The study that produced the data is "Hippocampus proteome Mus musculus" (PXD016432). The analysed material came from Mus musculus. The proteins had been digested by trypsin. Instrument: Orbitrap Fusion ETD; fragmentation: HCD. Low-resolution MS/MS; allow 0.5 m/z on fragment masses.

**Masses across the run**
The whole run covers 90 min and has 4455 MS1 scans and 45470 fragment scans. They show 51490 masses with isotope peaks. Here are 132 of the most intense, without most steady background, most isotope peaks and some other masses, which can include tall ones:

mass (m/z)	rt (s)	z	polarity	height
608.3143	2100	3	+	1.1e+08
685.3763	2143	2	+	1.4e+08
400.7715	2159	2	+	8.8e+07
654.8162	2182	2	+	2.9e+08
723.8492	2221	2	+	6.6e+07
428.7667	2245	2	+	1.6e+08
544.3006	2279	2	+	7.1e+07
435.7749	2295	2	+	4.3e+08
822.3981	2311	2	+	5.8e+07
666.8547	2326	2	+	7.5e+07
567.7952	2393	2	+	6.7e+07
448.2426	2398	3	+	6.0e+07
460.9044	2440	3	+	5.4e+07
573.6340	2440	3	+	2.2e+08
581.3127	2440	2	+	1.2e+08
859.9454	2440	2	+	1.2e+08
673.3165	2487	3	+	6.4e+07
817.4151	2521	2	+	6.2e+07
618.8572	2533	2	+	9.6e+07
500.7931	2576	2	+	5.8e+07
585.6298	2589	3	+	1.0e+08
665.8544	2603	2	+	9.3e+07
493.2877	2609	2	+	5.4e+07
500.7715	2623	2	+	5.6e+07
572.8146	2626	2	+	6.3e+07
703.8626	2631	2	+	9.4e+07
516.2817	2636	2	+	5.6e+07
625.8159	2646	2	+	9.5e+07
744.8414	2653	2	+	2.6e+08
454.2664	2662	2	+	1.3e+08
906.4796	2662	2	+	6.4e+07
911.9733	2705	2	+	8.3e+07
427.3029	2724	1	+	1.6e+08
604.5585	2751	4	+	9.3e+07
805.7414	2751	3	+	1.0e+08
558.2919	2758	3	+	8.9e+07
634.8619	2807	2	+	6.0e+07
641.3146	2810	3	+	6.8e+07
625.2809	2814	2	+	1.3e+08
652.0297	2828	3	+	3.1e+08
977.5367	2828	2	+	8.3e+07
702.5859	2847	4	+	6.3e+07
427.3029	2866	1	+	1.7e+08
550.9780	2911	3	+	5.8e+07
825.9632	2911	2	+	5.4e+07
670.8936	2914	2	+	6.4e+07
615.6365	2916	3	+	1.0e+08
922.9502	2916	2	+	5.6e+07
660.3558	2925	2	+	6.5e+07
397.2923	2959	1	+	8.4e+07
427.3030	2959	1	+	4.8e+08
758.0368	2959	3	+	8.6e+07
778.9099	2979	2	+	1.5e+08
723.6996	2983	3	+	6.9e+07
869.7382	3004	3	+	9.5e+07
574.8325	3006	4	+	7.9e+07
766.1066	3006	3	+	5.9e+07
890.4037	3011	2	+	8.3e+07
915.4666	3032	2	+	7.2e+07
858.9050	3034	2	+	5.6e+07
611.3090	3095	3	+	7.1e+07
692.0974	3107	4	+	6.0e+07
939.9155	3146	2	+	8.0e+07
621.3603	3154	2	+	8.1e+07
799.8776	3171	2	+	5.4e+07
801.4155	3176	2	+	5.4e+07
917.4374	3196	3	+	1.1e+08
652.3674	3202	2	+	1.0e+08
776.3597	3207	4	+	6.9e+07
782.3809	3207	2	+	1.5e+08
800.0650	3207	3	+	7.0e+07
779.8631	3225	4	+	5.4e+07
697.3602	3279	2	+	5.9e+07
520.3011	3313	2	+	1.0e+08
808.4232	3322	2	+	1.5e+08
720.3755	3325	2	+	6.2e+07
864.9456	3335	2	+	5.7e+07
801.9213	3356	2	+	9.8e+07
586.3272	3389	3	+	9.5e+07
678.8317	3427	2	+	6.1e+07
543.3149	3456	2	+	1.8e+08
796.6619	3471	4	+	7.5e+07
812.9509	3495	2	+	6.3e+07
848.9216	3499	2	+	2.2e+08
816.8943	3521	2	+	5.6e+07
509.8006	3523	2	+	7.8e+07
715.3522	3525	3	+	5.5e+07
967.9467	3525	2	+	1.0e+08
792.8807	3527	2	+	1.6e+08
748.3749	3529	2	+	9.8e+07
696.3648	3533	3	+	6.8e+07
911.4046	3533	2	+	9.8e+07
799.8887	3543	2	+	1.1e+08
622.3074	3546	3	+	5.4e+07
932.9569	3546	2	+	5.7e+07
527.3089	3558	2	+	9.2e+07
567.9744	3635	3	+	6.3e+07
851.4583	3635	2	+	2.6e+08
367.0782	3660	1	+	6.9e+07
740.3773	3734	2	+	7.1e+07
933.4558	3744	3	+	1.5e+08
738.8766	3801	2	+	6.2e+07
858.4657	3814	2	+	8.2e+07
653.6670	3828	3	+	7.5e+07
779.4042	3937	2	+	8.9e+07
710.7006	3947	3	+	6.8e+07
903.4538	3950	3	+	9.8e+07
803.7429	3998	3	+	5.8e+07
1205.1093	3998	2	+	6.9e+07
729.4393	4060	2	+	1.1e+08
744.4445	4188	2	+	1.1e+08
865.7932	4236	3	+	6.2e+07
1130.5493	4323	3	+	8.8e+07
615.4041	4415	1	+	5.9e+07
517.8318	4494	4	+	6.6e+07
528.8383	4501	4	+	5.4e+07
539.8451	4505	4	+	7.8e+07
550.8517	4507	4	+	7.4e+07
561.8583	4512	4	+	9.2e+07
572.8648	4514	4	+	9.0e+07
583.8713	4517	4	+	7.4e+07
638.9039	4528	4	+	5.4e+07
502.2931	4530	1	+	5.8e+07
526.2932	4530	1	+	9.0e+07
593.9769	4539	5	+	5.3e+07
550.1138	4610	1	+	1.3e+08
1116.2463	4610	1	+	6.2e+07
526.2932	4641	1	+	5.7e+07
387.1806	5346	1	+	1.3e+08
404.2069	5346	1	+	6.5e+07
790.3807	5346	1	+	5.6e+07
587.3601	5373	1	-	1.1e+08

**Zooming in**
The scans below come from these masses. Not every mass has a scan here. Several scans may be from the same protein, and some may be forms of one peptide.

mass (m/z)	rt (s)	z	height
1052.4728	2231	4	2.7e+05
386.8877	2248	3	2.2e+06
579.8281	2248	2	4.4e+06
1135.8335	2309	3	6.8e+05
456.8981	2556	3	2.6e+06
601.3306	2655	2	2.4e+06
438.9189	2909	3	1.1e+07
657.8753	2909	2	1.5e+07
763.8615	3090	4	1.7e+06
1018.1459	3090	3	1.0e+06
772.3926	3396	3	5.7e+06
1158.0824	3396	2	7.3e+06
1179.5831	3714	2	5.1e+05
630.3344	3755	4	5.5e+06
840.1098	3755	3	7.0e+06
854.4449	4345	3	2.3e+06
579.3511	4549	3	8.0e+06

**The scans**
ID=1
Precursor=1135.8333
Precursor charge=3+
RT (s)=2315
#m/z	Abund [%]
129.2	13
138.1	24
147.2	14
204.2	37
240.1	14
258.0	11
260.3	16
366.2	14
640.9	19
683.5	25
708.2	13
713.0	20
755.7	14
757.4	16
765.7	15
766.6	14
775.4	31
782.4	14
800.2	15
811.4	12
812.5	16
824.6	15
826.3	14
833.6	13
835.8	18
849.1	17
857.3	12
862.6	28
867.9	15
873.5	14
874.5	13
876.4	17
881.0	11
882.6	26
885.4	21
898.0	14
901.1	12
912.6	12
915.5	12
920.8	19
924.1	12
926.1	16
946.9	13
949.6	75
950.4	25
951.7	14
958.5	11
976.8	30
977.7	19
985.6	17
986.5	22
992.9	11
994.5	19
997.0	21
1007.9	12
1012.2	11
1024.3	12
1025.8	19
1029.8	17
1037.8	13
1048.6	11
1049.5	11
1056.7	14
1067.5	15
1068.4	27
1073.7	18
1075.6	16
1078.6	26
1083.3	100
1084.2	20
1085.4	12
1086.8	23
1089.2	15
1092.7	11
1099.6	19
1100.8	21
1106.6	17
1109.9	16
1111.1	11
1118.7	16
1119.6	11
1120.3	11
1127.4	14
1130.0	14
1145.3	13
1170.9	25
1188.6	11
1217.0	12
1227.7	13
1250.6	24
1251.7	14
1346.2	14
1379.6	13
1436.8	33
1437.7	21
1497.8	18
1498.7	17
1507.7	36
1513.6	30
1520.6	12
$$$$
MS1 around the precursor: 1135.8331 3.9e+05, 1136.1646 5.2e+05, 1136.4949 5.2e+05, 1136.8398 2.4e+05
Shortlist:
  GQDNQDSSHQESSLQQEAGEDSVSSGETVELK [fairly high]
Fragment ions: 147.2 (y1); 260.3 (y2); 757.4 (y7-H2O or b14++); 775.4 (y7); 885.4 (b16++); 946.9 (y18++); 949.6 (y9); 950.4 (y9 isotope); 976.8 (b18-H2O++ or b18-NH3++); 985.6 (b18++); 1048.6 (y10); 1078.6 (b20++); 1130.0 (precursor-H2O+++); 1250.6 (y12); 1251.7 (y12 isotope); 1379.6 (y13); 1436.8 (y14); 1437.7 (y14 isotope); 1507.7 (y15); 1513.6 (b14)

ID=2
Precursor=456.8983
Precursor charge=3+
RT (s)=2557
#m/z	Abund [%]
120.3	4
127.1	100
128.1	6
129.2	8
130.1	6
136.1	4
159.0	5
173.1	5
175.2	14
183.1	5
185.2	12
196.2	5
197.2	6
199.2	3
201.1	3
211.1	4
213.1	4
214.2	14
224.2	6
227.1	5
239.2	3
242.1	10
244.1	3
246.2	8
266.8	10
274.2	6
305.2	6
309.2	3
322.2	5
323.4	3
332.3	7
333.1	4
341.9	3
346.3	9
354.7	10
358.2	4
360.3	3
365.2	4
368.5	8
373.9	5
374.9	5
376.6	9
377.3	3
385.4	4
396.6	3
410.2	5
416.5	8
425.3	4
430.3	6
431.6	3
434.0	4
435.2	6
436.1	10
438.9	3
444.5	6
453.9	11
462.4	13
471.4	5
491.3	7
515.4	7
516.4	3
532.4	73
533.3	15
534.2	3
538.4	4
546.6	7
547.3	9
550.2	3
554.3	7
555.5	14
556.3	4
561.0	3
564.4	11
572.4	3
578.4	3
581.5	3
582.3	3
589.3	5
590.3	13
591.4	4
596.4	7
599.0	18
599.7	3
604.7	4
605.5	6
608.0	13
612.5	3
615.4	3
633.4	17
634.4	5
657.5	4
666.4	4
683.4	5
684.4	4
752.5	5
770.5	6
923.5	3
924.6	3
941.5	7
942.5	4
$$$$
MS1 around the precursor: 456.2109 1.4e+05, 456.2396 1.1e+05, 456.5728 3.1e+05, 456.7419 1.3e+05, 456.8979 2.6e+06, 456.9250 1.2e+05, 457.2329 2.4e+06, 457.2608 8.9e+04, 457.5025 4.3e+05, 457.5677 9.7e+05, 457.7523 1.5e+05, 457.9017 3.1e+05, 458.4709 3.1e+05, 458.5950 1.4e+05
Shortlist:
  TSAALSTM(+15.99)GSAISR [high]
Fragment ions: 175.2 (y1); 242.1 (b3-H2O); 462.4 (b10++); 555.5 (y11++); 590.3 (y6); 591.4 (y6 isotope); 923.5 (b10)

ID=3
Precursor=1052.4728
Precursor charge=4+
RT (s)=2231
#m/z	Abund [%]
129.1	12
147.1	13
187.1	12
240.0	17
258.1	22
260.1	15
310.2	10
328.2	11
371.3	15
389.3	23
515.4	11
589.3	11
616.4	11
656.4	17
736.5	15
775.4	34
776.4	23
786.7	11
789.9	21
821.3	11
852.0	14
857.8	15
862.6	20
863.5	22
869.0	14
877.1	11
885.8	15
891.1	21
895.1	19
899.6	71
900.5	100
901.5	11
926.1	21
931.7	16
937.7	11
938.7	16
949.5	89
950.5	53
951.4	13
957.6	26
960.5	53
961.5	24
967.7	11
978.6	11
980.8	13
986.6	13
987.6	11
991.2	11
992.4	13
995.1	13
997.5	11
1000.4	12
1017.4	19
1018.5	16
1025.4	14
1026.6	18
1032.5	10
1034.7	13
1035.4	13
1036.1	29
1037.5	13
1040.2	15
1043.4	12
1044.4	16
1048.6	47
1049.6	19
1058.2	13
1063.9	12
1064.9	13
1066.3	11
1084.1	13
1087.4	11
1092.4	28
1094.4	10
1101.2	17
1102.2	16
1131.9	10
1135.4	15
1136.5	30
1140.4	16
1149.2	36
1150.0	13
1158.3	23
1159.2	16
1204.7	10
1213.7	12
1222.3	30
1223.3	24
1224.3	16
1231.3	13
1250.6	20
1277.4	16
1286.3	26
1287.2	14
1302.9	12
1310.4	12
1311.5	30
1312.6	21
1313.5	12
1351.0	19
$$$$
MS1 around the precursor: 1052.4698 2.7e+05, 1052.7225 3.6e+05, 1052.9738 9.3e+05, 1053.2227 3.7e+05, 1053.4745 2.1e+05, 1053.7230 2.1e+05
Relative to scan 1, this peptide measures about 801.38 Da heavier. Recurring here: that scan's y1, y2, y7, y9, y10 and y12. Shifted by that mass, divided by the ion's charge: that scan's b16++ to 1286.3 (b23++ here).
Shortlist:
  EQSTEVKGQDNQDSSHQESSLQQEAGEDSVSSGETVELK [high]
Fragment ions: 129.1 (y1-H2O); 147.1 (y1); 258.1 (b2); 260.1 (y2); 389.3 (y3); 589.3 (y5); 775.4 (y7); 862.6 (y8); 949.5 (y9); 950.5 (y9 isotope); 1048.6 (y10); 1049.6 (y10 isotope); 1058.2 (b19++); 1149.2 (b21-H2O++); 1222.3 (b22++); 1250.6 (y12); 1286.3 (b23++)

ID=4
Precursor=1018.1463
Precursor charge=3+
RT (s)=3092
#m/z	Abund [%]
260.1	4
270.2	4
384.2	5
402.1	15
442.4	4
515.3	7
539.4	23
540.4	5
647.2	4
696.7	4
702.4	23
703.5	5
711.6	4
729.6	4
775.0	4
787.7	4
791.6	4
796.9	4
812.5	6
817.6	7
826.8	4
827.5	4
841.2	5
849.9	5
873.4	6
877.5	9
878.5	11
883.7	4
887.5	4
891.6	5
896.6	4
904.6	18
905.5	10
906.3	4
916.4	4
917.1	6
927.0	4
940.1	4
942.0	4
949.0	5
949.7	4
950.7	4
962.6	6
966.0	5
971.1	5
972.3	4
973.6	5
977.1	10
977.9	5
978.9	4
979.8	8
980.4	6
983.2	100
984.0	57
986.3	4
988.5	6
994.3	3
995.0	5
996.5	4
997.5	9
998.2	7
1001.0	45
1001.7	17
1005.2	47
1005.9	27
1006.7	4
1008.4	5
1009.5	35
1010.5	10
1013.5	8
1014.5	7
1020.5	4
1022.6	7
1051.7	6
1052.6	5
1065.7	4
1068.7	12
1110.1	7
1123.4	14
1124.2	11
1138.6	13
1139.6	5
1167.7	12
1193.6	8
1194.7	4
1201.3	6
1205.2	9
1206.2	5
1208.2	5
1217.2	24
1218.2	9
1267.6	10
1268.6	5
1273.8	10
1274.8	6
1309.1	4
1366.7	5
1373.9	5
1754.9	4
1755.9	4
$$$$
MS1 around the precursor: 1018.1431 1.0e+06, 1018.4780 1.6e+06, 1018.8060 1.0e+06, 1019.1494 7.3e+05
Shortlist:
  SGDAAIVDM(+57.02)VPGKPMC(+57.02)VESFSDYPPLGR [fairly high]
Fragment ions: 260.1 (b3); 270.2 (y5++); 384.2 (b5-H2O); 402.1 (b5); 442.4 (y4); 515.3 (b6); 539.4 (y5); 540.4 (y5 isotope); 702.4 (y6); 703.5 (y6 isotope); 817.6 (y7); 904.6 (y8); 905.5 (y8 isotope); 942.0 (y16++); 983.2 (y27-H2O+++); 1001.0 (b19++); 1051.7 (y9); 1052.6 (y9 isotope); 1068.7 (y19++); 1138.6 (y10); 1139.6 (y10 isotope); 1267.6 (y11); 1268.6 (y11 isotope); 1366.7 (y12); 1754.9 (y15); 1755.9 (y15 isotope)

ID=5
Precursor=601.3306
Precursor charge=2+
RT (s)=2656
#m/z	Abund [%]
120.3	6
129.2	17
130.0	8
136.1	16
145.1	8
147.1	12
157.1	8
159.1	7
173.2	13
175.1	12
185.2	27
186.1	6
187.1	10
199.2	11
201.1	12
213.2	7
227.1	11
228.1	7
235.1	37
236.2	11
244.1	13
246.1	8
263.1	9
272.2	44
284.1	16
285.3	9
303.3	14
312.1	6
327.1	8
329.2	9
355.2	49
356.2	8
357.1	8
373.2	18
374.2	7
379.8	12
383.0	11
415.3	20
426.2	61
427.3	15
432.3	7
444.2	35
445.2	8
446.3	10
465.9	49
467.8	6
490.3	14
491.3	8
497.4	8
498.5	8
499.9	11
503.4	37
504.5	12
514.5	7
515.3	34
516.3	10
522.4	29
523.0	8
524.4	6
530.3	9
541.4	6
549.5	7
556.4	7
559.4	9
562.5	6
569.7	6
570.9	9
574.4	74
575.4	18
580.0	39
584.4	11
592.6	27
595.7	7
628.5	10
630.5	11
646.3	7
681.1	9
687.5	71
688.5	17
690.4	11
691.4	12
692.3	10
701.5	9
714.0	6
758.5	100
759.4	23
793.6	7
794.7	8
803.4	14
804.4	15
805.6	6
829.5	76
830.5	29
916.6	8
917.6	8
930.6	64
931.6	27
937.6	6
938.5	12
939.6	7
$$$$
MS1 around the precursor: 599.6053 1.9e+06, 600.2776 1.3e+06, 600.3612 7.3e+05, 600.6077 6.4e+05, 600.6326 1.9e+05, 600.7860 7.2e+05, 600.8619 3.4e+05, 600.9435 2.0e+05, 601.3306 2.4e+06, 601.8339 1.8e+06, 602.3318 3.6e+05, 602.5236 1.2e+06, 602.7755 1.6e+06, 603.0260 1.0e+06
Shortlist:
  (+43.01)-DITAALAAERK [fairly high]
Fragment ions: 129.2 (y1-H2O); 147.1 (y1); 159.1 (b1); 244.1 (a2); 272.2 (b2); 303.3 (y2); 355.2 (b3-H2O); 373.2 (b3); 374.2 (b3 isotope); 379.8 (y7++); 415.3 (y3-NH3 or y8++); 426.2 (b4-H2O); 427.3 (b4-H2O isotope); 432.3 (y3); 444.2 (b4); 445.2 (b4 isotope); 465.9 (y9++); 503.4 (y4); 504.5 (y4 isotope); 515.3 (b5); 516.3 (b5 isotope); 522.4 (y10++); 556.4 (y5-H2O); 574.4 (y5); 575.4 (y5 isotope); 592.6 (precursor-H2O++); 628.5 (b6); 687.5 (y6); 688.5 (y6 isotope); 758.5 (y7); 759.4 (y7 isotope); 829.5 (y8); 830.5 (y8 isotope); 930.6 (y9); 931.6 (y9 isotope)

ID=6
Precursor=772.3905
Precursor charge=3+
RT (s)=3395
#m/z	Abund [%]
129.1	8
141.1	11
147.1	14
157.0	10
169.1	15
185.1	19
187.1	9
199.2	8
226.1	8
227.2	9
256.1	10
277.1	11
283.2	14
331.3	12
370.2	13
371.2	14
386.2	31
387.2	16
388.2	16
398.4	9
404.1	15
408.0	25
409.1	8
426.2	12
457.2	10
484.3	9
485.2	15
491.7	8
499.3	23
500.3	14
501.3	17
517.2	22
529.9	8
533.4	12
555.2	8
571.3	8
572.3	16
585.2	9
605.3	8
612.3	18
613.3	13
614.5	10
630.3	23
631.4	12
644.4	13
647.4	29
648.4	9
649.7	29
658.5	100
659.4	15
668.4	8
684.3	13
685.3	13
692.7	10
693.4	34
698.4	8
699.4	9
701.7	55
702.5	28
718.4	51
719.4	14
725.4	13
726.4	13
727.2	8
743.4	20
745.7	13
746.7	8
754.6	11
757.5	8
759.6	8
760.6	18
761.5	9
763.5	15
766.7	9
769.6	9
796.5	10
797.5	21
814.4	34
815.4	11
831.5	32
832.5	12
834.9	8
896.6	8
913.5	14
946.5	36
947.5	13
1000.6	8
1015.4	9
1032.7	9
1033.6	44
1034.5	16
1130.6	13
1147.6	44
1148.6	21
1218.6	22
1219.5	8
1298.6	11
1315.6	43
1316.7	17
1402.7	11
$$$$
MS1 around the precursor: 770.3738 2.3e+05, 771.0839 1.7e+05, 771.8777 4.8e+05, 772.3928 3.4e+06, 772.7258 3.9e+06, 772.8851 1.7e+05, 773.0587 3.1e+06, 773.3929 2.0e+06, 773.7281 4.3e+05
Shortlist:
  ENC(+57.02)LILAVSPANSDLANSDALK [high]
Fragment ions: 147.1 (y1); 226.1 (b2-H2O); 331.3 (y3); 386.2 (b3-H2O); 404.1 (b3); 517.2 (b4); 533.4 (y5); 612.3 (b5-H2O); 630.3 (b5); 631.4 (b5 isotope); 647.4 (y6); 648.4 (y6 isotope); 658.5 (y13++); 701.7 (y14++); 718.4 (y7); 719.4 (y7 isotope); 725.4 (b6-H2O); 726.4 (b6-NH3); 727.2 (b6-NH3 isotope); 743.4 (b6); 766.7 (precursor-H2O+++); 796.5 (b7-H2O); 814.4 (b7); 815.4 (b7 isotope); 831.5 (y8); 832.5 (y8 isotope); 913.5 (b8); 946.5 (y9); 947.5 (y9 isotope); 1000.6 (b9); 1033.6 (y10); 1034.5 (y10 isotope); 1130.6 (y11-NH3); 1147.6 (y11); 1148.6 (y11 isotope); 1218.6 (y12); 1219.5 (y12 isotope); 1315.6 (y13); 1316.7 (y13 isotope); 1402.7 (y14)

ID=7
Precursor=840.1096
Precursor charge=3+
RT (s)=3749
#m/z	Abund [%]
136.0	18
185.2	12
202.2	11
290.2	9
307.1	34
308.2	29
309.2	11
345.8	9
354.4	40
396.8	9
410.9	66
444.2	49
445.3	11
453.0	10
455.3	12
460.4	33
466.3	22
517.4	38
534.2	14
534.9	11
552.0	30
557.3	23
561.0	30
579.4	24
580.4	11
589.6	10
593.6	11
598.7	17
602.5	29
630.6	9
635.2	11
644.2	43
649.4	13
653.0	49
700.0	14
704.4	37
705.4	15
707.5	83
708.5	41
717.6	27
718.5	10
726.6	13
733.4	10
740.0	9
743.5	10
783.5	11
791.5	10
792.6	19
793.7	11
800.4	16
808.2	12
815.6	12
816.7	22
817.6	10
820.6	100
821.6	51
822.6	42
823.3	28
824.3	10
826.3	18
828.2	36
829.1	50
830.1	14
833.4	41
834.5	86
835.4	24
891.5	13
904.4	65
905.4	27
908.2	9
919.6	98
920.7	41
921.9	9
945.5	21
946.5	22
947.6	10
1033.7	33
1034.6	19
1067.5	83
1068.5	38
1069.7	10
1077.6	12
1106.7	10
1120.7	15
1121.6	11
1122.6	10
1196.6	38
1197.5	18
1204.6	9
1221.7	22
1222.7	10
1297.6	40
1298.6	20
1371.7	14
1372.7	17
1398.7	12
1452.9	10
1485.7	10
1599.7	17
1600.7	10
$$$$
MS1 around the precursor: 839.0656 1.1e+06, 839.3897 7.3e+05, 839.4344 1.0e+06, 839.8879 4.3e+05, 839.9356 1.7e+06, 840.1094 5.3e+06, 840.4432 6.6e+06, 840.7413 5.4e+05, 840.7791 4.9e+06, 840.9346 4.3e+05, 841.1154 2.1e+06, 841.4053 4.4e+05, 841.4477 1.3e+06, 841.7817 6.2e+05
Shortlist:
  RPLVLQLVNSTTEYAEFLHC(+57.02)K [high]
Fragment ions: 136.0 (imm Y); 290.2 (b5++ or y2-NH3); 307.1 (y2); 354.4 (b6++); 410.9 (b7++); 444.2 (y3); 445.3 (y3 isotope); 453.0 (y7++); 460.4 (b8++); 466.3 (b4); 517.4 (b9++); 534.2 (y13+++ or y8++); 552.0 (b10-H2O++); 557.3 (y4); 561.0 (b10++); 579.4 (b5); 580.4 (b5 isotope); 602.5 (b11-H2O++); 649.4 (y10++); 653.0 (b12-H2O++); 700.0 (y11++); 704.4 (y5); 705.4 (y5 isotope); 707.5 (b6); 708.5 (b6 isotope); 717.6 (b13-H2O++); 726.6 (b13++); 743.5 (y12++); 791.5 (y13-H2O++ or b20+++); 800.4 (y13++); 808.2 (b14++); 820.6 (b7); 821.6 (b7 isotope); 833.4 (y6); 904.4 (y7); 905.4 (y7 isotope); 908.2 (b16++); 919.6 (b8); 920.7 (b8 isotope); 1033.7 (b9); 1034.6 (b9 isotope); 1067.5 (y8); 1068.5 (y8 isotope); 1106.7 (b19++); 1120.7 (b10); 1121.6 (b10 isotope); 1196.6 (y9); 1197.5 (y9 isotope); 1221.7 (b11); 1222.7 (b11 isotope); 1297.6 (y10); 1298.6 (y10 isotope); 1398.7 (y11); 1485.7 (y12); 1599.7 (y13); 1600.7 (y13 isotope)

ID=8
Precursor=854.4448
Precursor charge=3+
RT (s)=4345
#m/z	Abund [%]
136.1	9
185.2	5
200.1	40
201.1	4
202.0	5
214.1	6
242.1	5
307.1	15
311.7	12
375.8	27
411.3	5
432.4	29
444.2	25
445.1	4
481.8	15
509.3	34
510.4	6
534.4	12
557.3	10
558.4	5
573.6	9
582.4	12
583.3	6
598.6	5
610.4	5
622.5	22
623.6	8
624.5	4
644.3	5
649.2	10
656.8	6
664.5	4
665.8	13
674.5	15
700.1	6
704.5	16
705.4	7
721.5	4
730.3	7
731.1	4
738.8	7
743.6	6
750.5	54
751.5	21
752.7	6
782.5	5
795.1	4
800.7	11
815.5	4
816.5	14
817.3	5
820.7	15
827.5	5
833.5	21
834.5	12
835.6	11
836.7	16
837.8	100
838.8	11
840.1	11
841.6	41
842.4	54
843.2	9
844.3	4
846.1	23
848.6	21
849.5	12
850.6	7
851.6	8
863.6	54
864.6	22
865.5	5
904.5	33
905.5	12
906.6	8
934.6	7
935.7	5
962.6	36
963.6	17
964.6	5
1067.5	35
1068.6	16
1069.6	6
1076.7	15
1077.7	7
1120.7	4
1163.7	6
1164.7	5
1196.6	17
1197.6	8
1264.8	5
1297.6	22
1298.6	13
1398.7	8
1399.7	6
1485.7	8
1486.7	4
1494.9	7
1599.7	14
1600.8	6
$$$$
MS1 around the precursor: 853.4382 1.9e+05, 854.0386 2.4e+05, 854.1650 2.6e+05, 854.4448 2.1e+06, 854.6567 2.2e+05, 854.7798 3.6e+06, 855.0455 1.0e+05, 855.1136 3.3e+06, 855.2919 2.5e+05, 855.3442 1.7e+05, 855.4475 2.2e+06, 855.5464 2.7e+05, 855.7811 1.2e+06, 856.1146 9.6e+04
Against scan 7, the neutral mass is about 43.01 Da heavier. The peaks in common include scan 7's y10, y10++, y11, y11++, y12, y12++, y13 and y13++. Shifted by that mass, divided by the ion's charge: that scan's b4 to 509.3, b5 to 622.5, b6 to 750.5, b6++ to 375.8, b7 to 863.6.
Shortlist:
  (+43.01)-RPLVLQLVNSTTEYAEFLHC(+57.02)K [medium]
Fragment ions: 136.1 (imm Y); 200.1 (b1); 307.1 (y2); 311.7 (b5++); 375.8 (b6++); 432.4 (b7++); 444.2 (y3); 445.1 (y3 isotope); 481.8 (b8++); 509.3 (b4); 510.4 (b4 isotope); 534.4 (y8++ or y13+++); 557.3 (y4); 573.6 (b10-H2O++); 582.4 (b10++); 622.5 (b5); 623.6 (b5 isotope); 649.2 (y10++); 674.5 (b12-H2O++); 700.1 (y11++); 704.5 (y5); 705.4 (y5 isotope); 743.6 (y12++); 750.5 (b6); 751.5 (b6 isotope); 800.7 (y13++); 833.5 (y6); 834.5 (y6 isotope); 848.6 (precursor-H2O+++); 863.6 (b7); 864.6 (b7 isotope); 904.5 (y7); 905.5 (y7 isotope); 934.6 (a8); 962.6 (b8); 963.6 (b8 isotope); 1067.5 (y8); 1068.6 (y8 isotope); 1076.7 (y18++ or b9); 1163.7 (b10); 1164.7 (b10 isotope); 1196.6 (y9); 1197.6 (y9 isotope); 1264.8 (b11); 1297.6 (y10); 1298.6 (y10 isotope); 1398.7 (y11); 1399.7 (y11 isotope); 1485.7 (y12); 1486.7 (y12 isotope); 1494.9 (b13); 1599.7 (y13); 1600.8 (y13 isotope)

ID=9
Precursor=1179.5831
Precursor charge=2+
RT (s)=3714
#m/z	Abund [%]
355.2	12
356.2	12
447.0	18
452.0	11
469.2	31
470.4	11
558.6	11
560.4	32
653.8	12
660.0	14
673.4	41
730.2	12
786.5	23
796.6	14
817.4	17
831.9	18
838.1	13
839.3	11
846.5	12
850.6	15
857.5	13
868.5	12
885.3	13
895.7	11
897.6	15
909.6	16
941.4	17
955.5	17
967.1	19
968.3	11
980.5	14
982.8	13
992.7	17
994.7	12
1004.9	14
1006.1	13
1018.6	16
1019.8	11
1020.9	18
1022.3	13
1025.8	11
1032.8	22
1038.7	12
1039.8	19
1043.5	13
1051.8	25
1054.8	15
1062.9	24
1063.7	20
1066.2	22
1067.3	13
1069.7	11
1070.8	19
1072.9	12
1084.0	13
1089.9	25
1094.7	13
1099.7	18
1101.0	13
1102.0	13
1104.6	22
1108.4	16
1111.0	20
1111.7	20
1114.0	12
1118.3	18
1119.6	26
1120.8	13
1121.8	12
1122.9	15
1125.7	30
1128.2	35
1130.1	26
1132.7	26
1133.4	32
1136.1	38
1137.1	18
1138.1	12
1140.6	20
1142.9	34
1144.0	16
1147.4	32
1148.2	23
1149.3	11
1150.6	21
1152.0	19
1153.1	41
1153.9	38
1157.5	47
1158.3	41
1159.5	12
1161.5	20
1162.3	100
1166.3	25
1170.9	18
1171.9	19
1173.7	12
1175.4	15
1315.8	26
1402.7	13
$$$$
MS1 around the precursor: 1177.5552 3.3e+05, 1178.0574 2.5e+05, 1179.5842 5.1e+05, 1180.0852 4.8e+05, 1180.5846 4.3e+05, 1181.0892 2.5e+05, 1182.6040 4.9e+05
Shortlist:
  (+43.01)-ENC(+57.02)LILAVSPANSDLANSDALK [low]
Fragment ions: 447.0 (b3); 560.4 (b4); 673.4 (b5); 786.5 (b6); 857.5 (b7); 1043.5 (b9); 1140.6 (b10); 1147.4 (y11); 1170.9 (precursor-H2O++); 1315.8 (y13); 1402.7 (y14)

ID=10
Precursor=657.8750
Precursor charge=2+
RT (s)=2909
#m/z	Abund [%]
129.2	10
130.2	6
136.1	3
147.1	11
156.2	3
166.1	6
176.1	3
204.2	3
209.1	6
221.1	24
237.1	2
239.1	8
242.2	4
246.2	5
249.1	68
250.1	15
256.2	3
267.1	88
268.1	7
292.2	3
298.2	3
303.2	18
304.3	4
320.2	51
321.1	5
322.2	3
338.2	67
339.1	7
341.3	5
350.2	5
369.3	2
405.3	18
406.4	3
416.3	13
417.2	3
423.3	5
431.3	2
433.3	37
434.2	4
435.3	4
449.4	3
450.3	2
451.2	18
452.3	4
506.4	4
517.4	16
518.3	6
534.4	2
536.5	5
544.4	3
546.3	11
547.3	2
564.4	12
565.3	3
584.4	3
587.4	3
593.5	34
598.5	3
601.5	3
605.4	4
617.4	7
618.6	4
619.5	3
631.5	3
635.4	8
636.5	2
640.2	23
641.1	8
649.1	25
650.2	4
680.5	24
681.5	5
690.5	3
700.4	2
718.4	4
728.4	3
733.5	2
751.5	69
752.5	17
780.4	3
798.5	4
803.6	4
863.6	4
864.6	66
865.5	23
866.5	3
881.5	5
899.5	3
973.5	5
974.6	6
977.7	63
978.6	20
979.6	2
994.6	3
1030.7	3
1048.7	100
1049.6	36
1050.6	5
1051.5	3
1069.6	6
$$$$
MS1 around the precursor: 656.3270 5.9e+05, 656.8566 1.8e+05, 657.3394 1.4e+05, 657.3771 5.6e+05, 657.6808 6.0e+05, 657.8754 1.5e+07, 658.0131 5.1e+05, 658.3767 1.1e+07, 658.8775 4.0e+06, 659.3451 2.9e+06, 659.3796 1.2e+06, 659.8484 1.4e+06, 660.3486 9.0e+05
Shortlist:
  EHALLAYTLGVK [high]
Fragment ions: 129.2 (y1-H2O); 136.1 (imm Y); 147.1 (y1); 239.1 (a2); 246.2 (y2); 249.1 (b2-H2O); 267.1 (b2); 303.2 (y3); 320.2 (b3-H2O); 338.2 (b3); 416.3 (y4); 417.2 (y4 isotope); 423.3 (a4); 451.2 (b4); 452.3 (b4 isotope); 517.4 (y5); 518.3 (y5 isotope); 546.3 (b5-H2O); 547.3 (b5-H2O isotope); 564.4 (b5); 565.3 (b5 isotope); 593.5 (y11++); 617.4 (b6-H2O); 635.4 (b6); 636.5 (b6 isotope); 649.1 (precursor-H2O++); 680.5 (y6); 681.5 (y6 isotope); 733.5 (y7-H2O); 751.5 (y7); 752.5 (y7 isotope); 780.4 (b7-H2O); 798.5 (b7); 864.6 (y8); 865.5 (y8 isotope); 881.5 (b8-H2O); 899.5 (b8); 977.7 (y9); 978.6 (y9 isotope); 994.6 (b9-H2O); 1030.7 (y10-H2O); 1048.7 (y10); 1049.6 (y10 isotope); 1069.6 (b10)

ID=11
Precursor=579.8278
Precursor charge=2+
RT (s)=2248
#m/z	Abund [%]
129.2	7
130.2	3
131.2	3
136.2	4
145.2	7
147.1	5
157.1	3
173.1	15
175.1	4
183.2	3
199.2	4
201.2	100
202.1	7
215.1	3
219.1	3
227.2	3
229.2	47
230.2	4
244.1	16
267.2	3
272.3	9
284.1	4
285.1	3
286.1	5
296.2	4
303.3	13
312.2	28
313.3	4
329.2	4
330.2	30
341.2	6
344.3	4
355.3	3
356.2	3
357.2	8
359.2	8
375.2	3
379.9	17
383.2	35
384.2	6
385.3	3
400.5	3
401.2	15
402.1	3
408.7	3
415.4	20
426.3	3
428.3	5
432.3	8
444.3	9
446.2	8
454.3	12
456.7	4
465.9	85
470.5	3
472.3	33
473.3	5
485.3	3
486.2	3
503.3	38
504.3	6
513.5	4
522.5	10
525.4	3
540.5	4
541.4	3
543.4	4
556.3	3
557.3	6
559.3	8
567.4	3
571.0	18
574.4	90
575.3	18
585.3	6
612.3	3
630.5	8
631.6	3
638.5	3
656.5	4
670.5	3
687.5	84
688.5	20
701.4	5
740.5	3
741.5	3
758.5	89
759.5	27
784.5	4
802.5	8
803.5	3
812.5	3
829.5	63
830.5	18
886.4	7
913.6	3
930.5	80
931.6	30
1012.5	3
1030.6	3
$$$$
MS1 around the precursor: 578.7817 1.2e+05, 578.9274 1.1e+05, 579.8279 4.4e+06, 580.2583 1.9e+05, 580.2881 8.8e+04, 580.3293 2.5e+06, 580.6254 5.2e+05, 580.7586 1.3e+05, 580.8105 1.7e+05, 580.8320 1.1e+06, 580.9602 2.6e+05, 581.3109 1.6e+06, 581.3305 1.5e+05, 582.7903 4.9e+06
Relative to scan 5, the neutral mass is about 43.01 Da lighter. The peaks in common include that scan's y5, y6, y7, y7++, y8, y9, y9++ and y10++. Shifted by that mass: that scan's b2 to 229.2, b3 to 330.2, b4 to 401.2, b5 to 472.3, b6 to 585.3.
Shortlist:
  DITAALAAERK [high]
Fragment ions: 129.2 (y1-H2O); 147.1 (y1); 201.2 (a2); 229.2 (b2); 303.3 (y2); 312.2 (b3-H2O); 330.2 (b3); 379.9 (y7++); 383.2 (b4-H2O); 401.2 (b4); 402.1 (b4 isotope); 415.4 (y8++); 432.3 (y3); 444.3 (a5); 454.3 (b5-H2O); 465.9 (y9++); 472.3 (b5); 473.3 (b5 isotope); 485.3 (y4-H2O); 503.3 (y4); 504.3 (y4 isotope); 522.5 (y10++); 556.3 (y5-H2O); 567.4 (b6-H2O); 571.0 (precursor-H2O++); 574.4 (y5); 575.3 (y5 isotope); 585.3 (b6); 656.5 (b7); 670.5 (y6-NH3); 687.5 (y6); 688.5 (y6 isotope); 740.5 (y7-H2O); 741.5 (y7-NH3); 758.5 (y7); 759.5 (y7 isotope); 812.5 (y8-NH3); 829.5 (y8); 830.5 (y8 isotope); 913.6 (y9-NH3); 930.5 (y9); 931.6 (y9 isotope); 1012.5 (b10)

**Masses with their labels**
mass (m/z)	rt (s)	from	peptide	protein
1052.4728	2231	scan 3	EQSTEVKGQDNQDSSHQESSLQQEAGEDSVSSGETVELK	Oxr1
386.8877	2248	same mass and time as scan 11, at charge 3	DITAALAAERK	Dnm1
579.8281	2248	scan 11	DITAALAAERK	Dnm1
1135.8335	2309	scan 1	GQDNQDSSHQESSLQQEAGEDSVSSGETVELK	Oxr1
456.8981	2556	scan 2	TSAALSTM(+15.99)GSAISR	Tpd52l2
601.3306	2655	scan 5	(+43.01)-DITAALAAERK	Dnm1
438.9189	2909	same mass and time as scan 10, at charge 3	EHALLAYTLGVK	Eef1a1 (or a close relative)
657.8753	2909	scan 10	EHALLAYTLGVK	Eef1a1 (or a close relative)
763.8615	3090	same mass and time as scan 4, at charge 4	SGDAAIVDM(+57.02)VPGKPMC(+57.02)VESFSDYPPLGR	Eef1a1
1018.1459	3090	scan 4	SGDAAIVDM(+57.02)VPGKPMC(+57.02)VESFSDYPPLGR	Eef1a1
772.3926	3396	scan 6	ENC(+57.02)LILAVSPANSDLANSDALK	Dnm1
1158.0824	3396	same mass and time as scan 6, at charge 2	ENC(+57.02)LILAVSPANSDLANSDALK	Dnm1
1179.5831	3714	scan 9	(+43.01)-ENC(+57.02)LILAVSPANSDLANSDALK (only a guess)	Dnm1, if the peptide is right
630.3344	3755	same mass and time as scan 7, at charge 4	RPLVLQLVNSTTEYAEFLHC(+57.02)K	Dnm1
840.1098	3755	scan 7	RPLVLQLVNSTTEYAEFLHC(+57.02)K	Dnm1
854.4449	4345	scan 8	(+43.01)-RPLVLQLVNSTTEYAEFLHC(+57.02)K (uncertain)	Dnm1, if the peptide is right
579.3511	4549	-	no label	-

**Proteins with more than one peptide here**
- Scans 1 and 3: 2 peptides of Oxidation resistance protein 1 (Oxr1, Q4KMM3). These scans cover residues 432-470 of its 866 residues.
- Scans 4 and 10: 2 peptides of Elongation factor 1-alpha 1 (Eef1a1, P10126). These scans cover residues 135-146 and 396-423 of its 462 residues. 1 of the peptides could also come from a close relative.
- Scans 5, 6, 7 and 11: 3 peptides of Dynamin-1 (Dnm1, P39053). These scans cover residues 67-87, 167-188 and 247-257 of its 867 residues. Scans 8 and 9 may belong here too.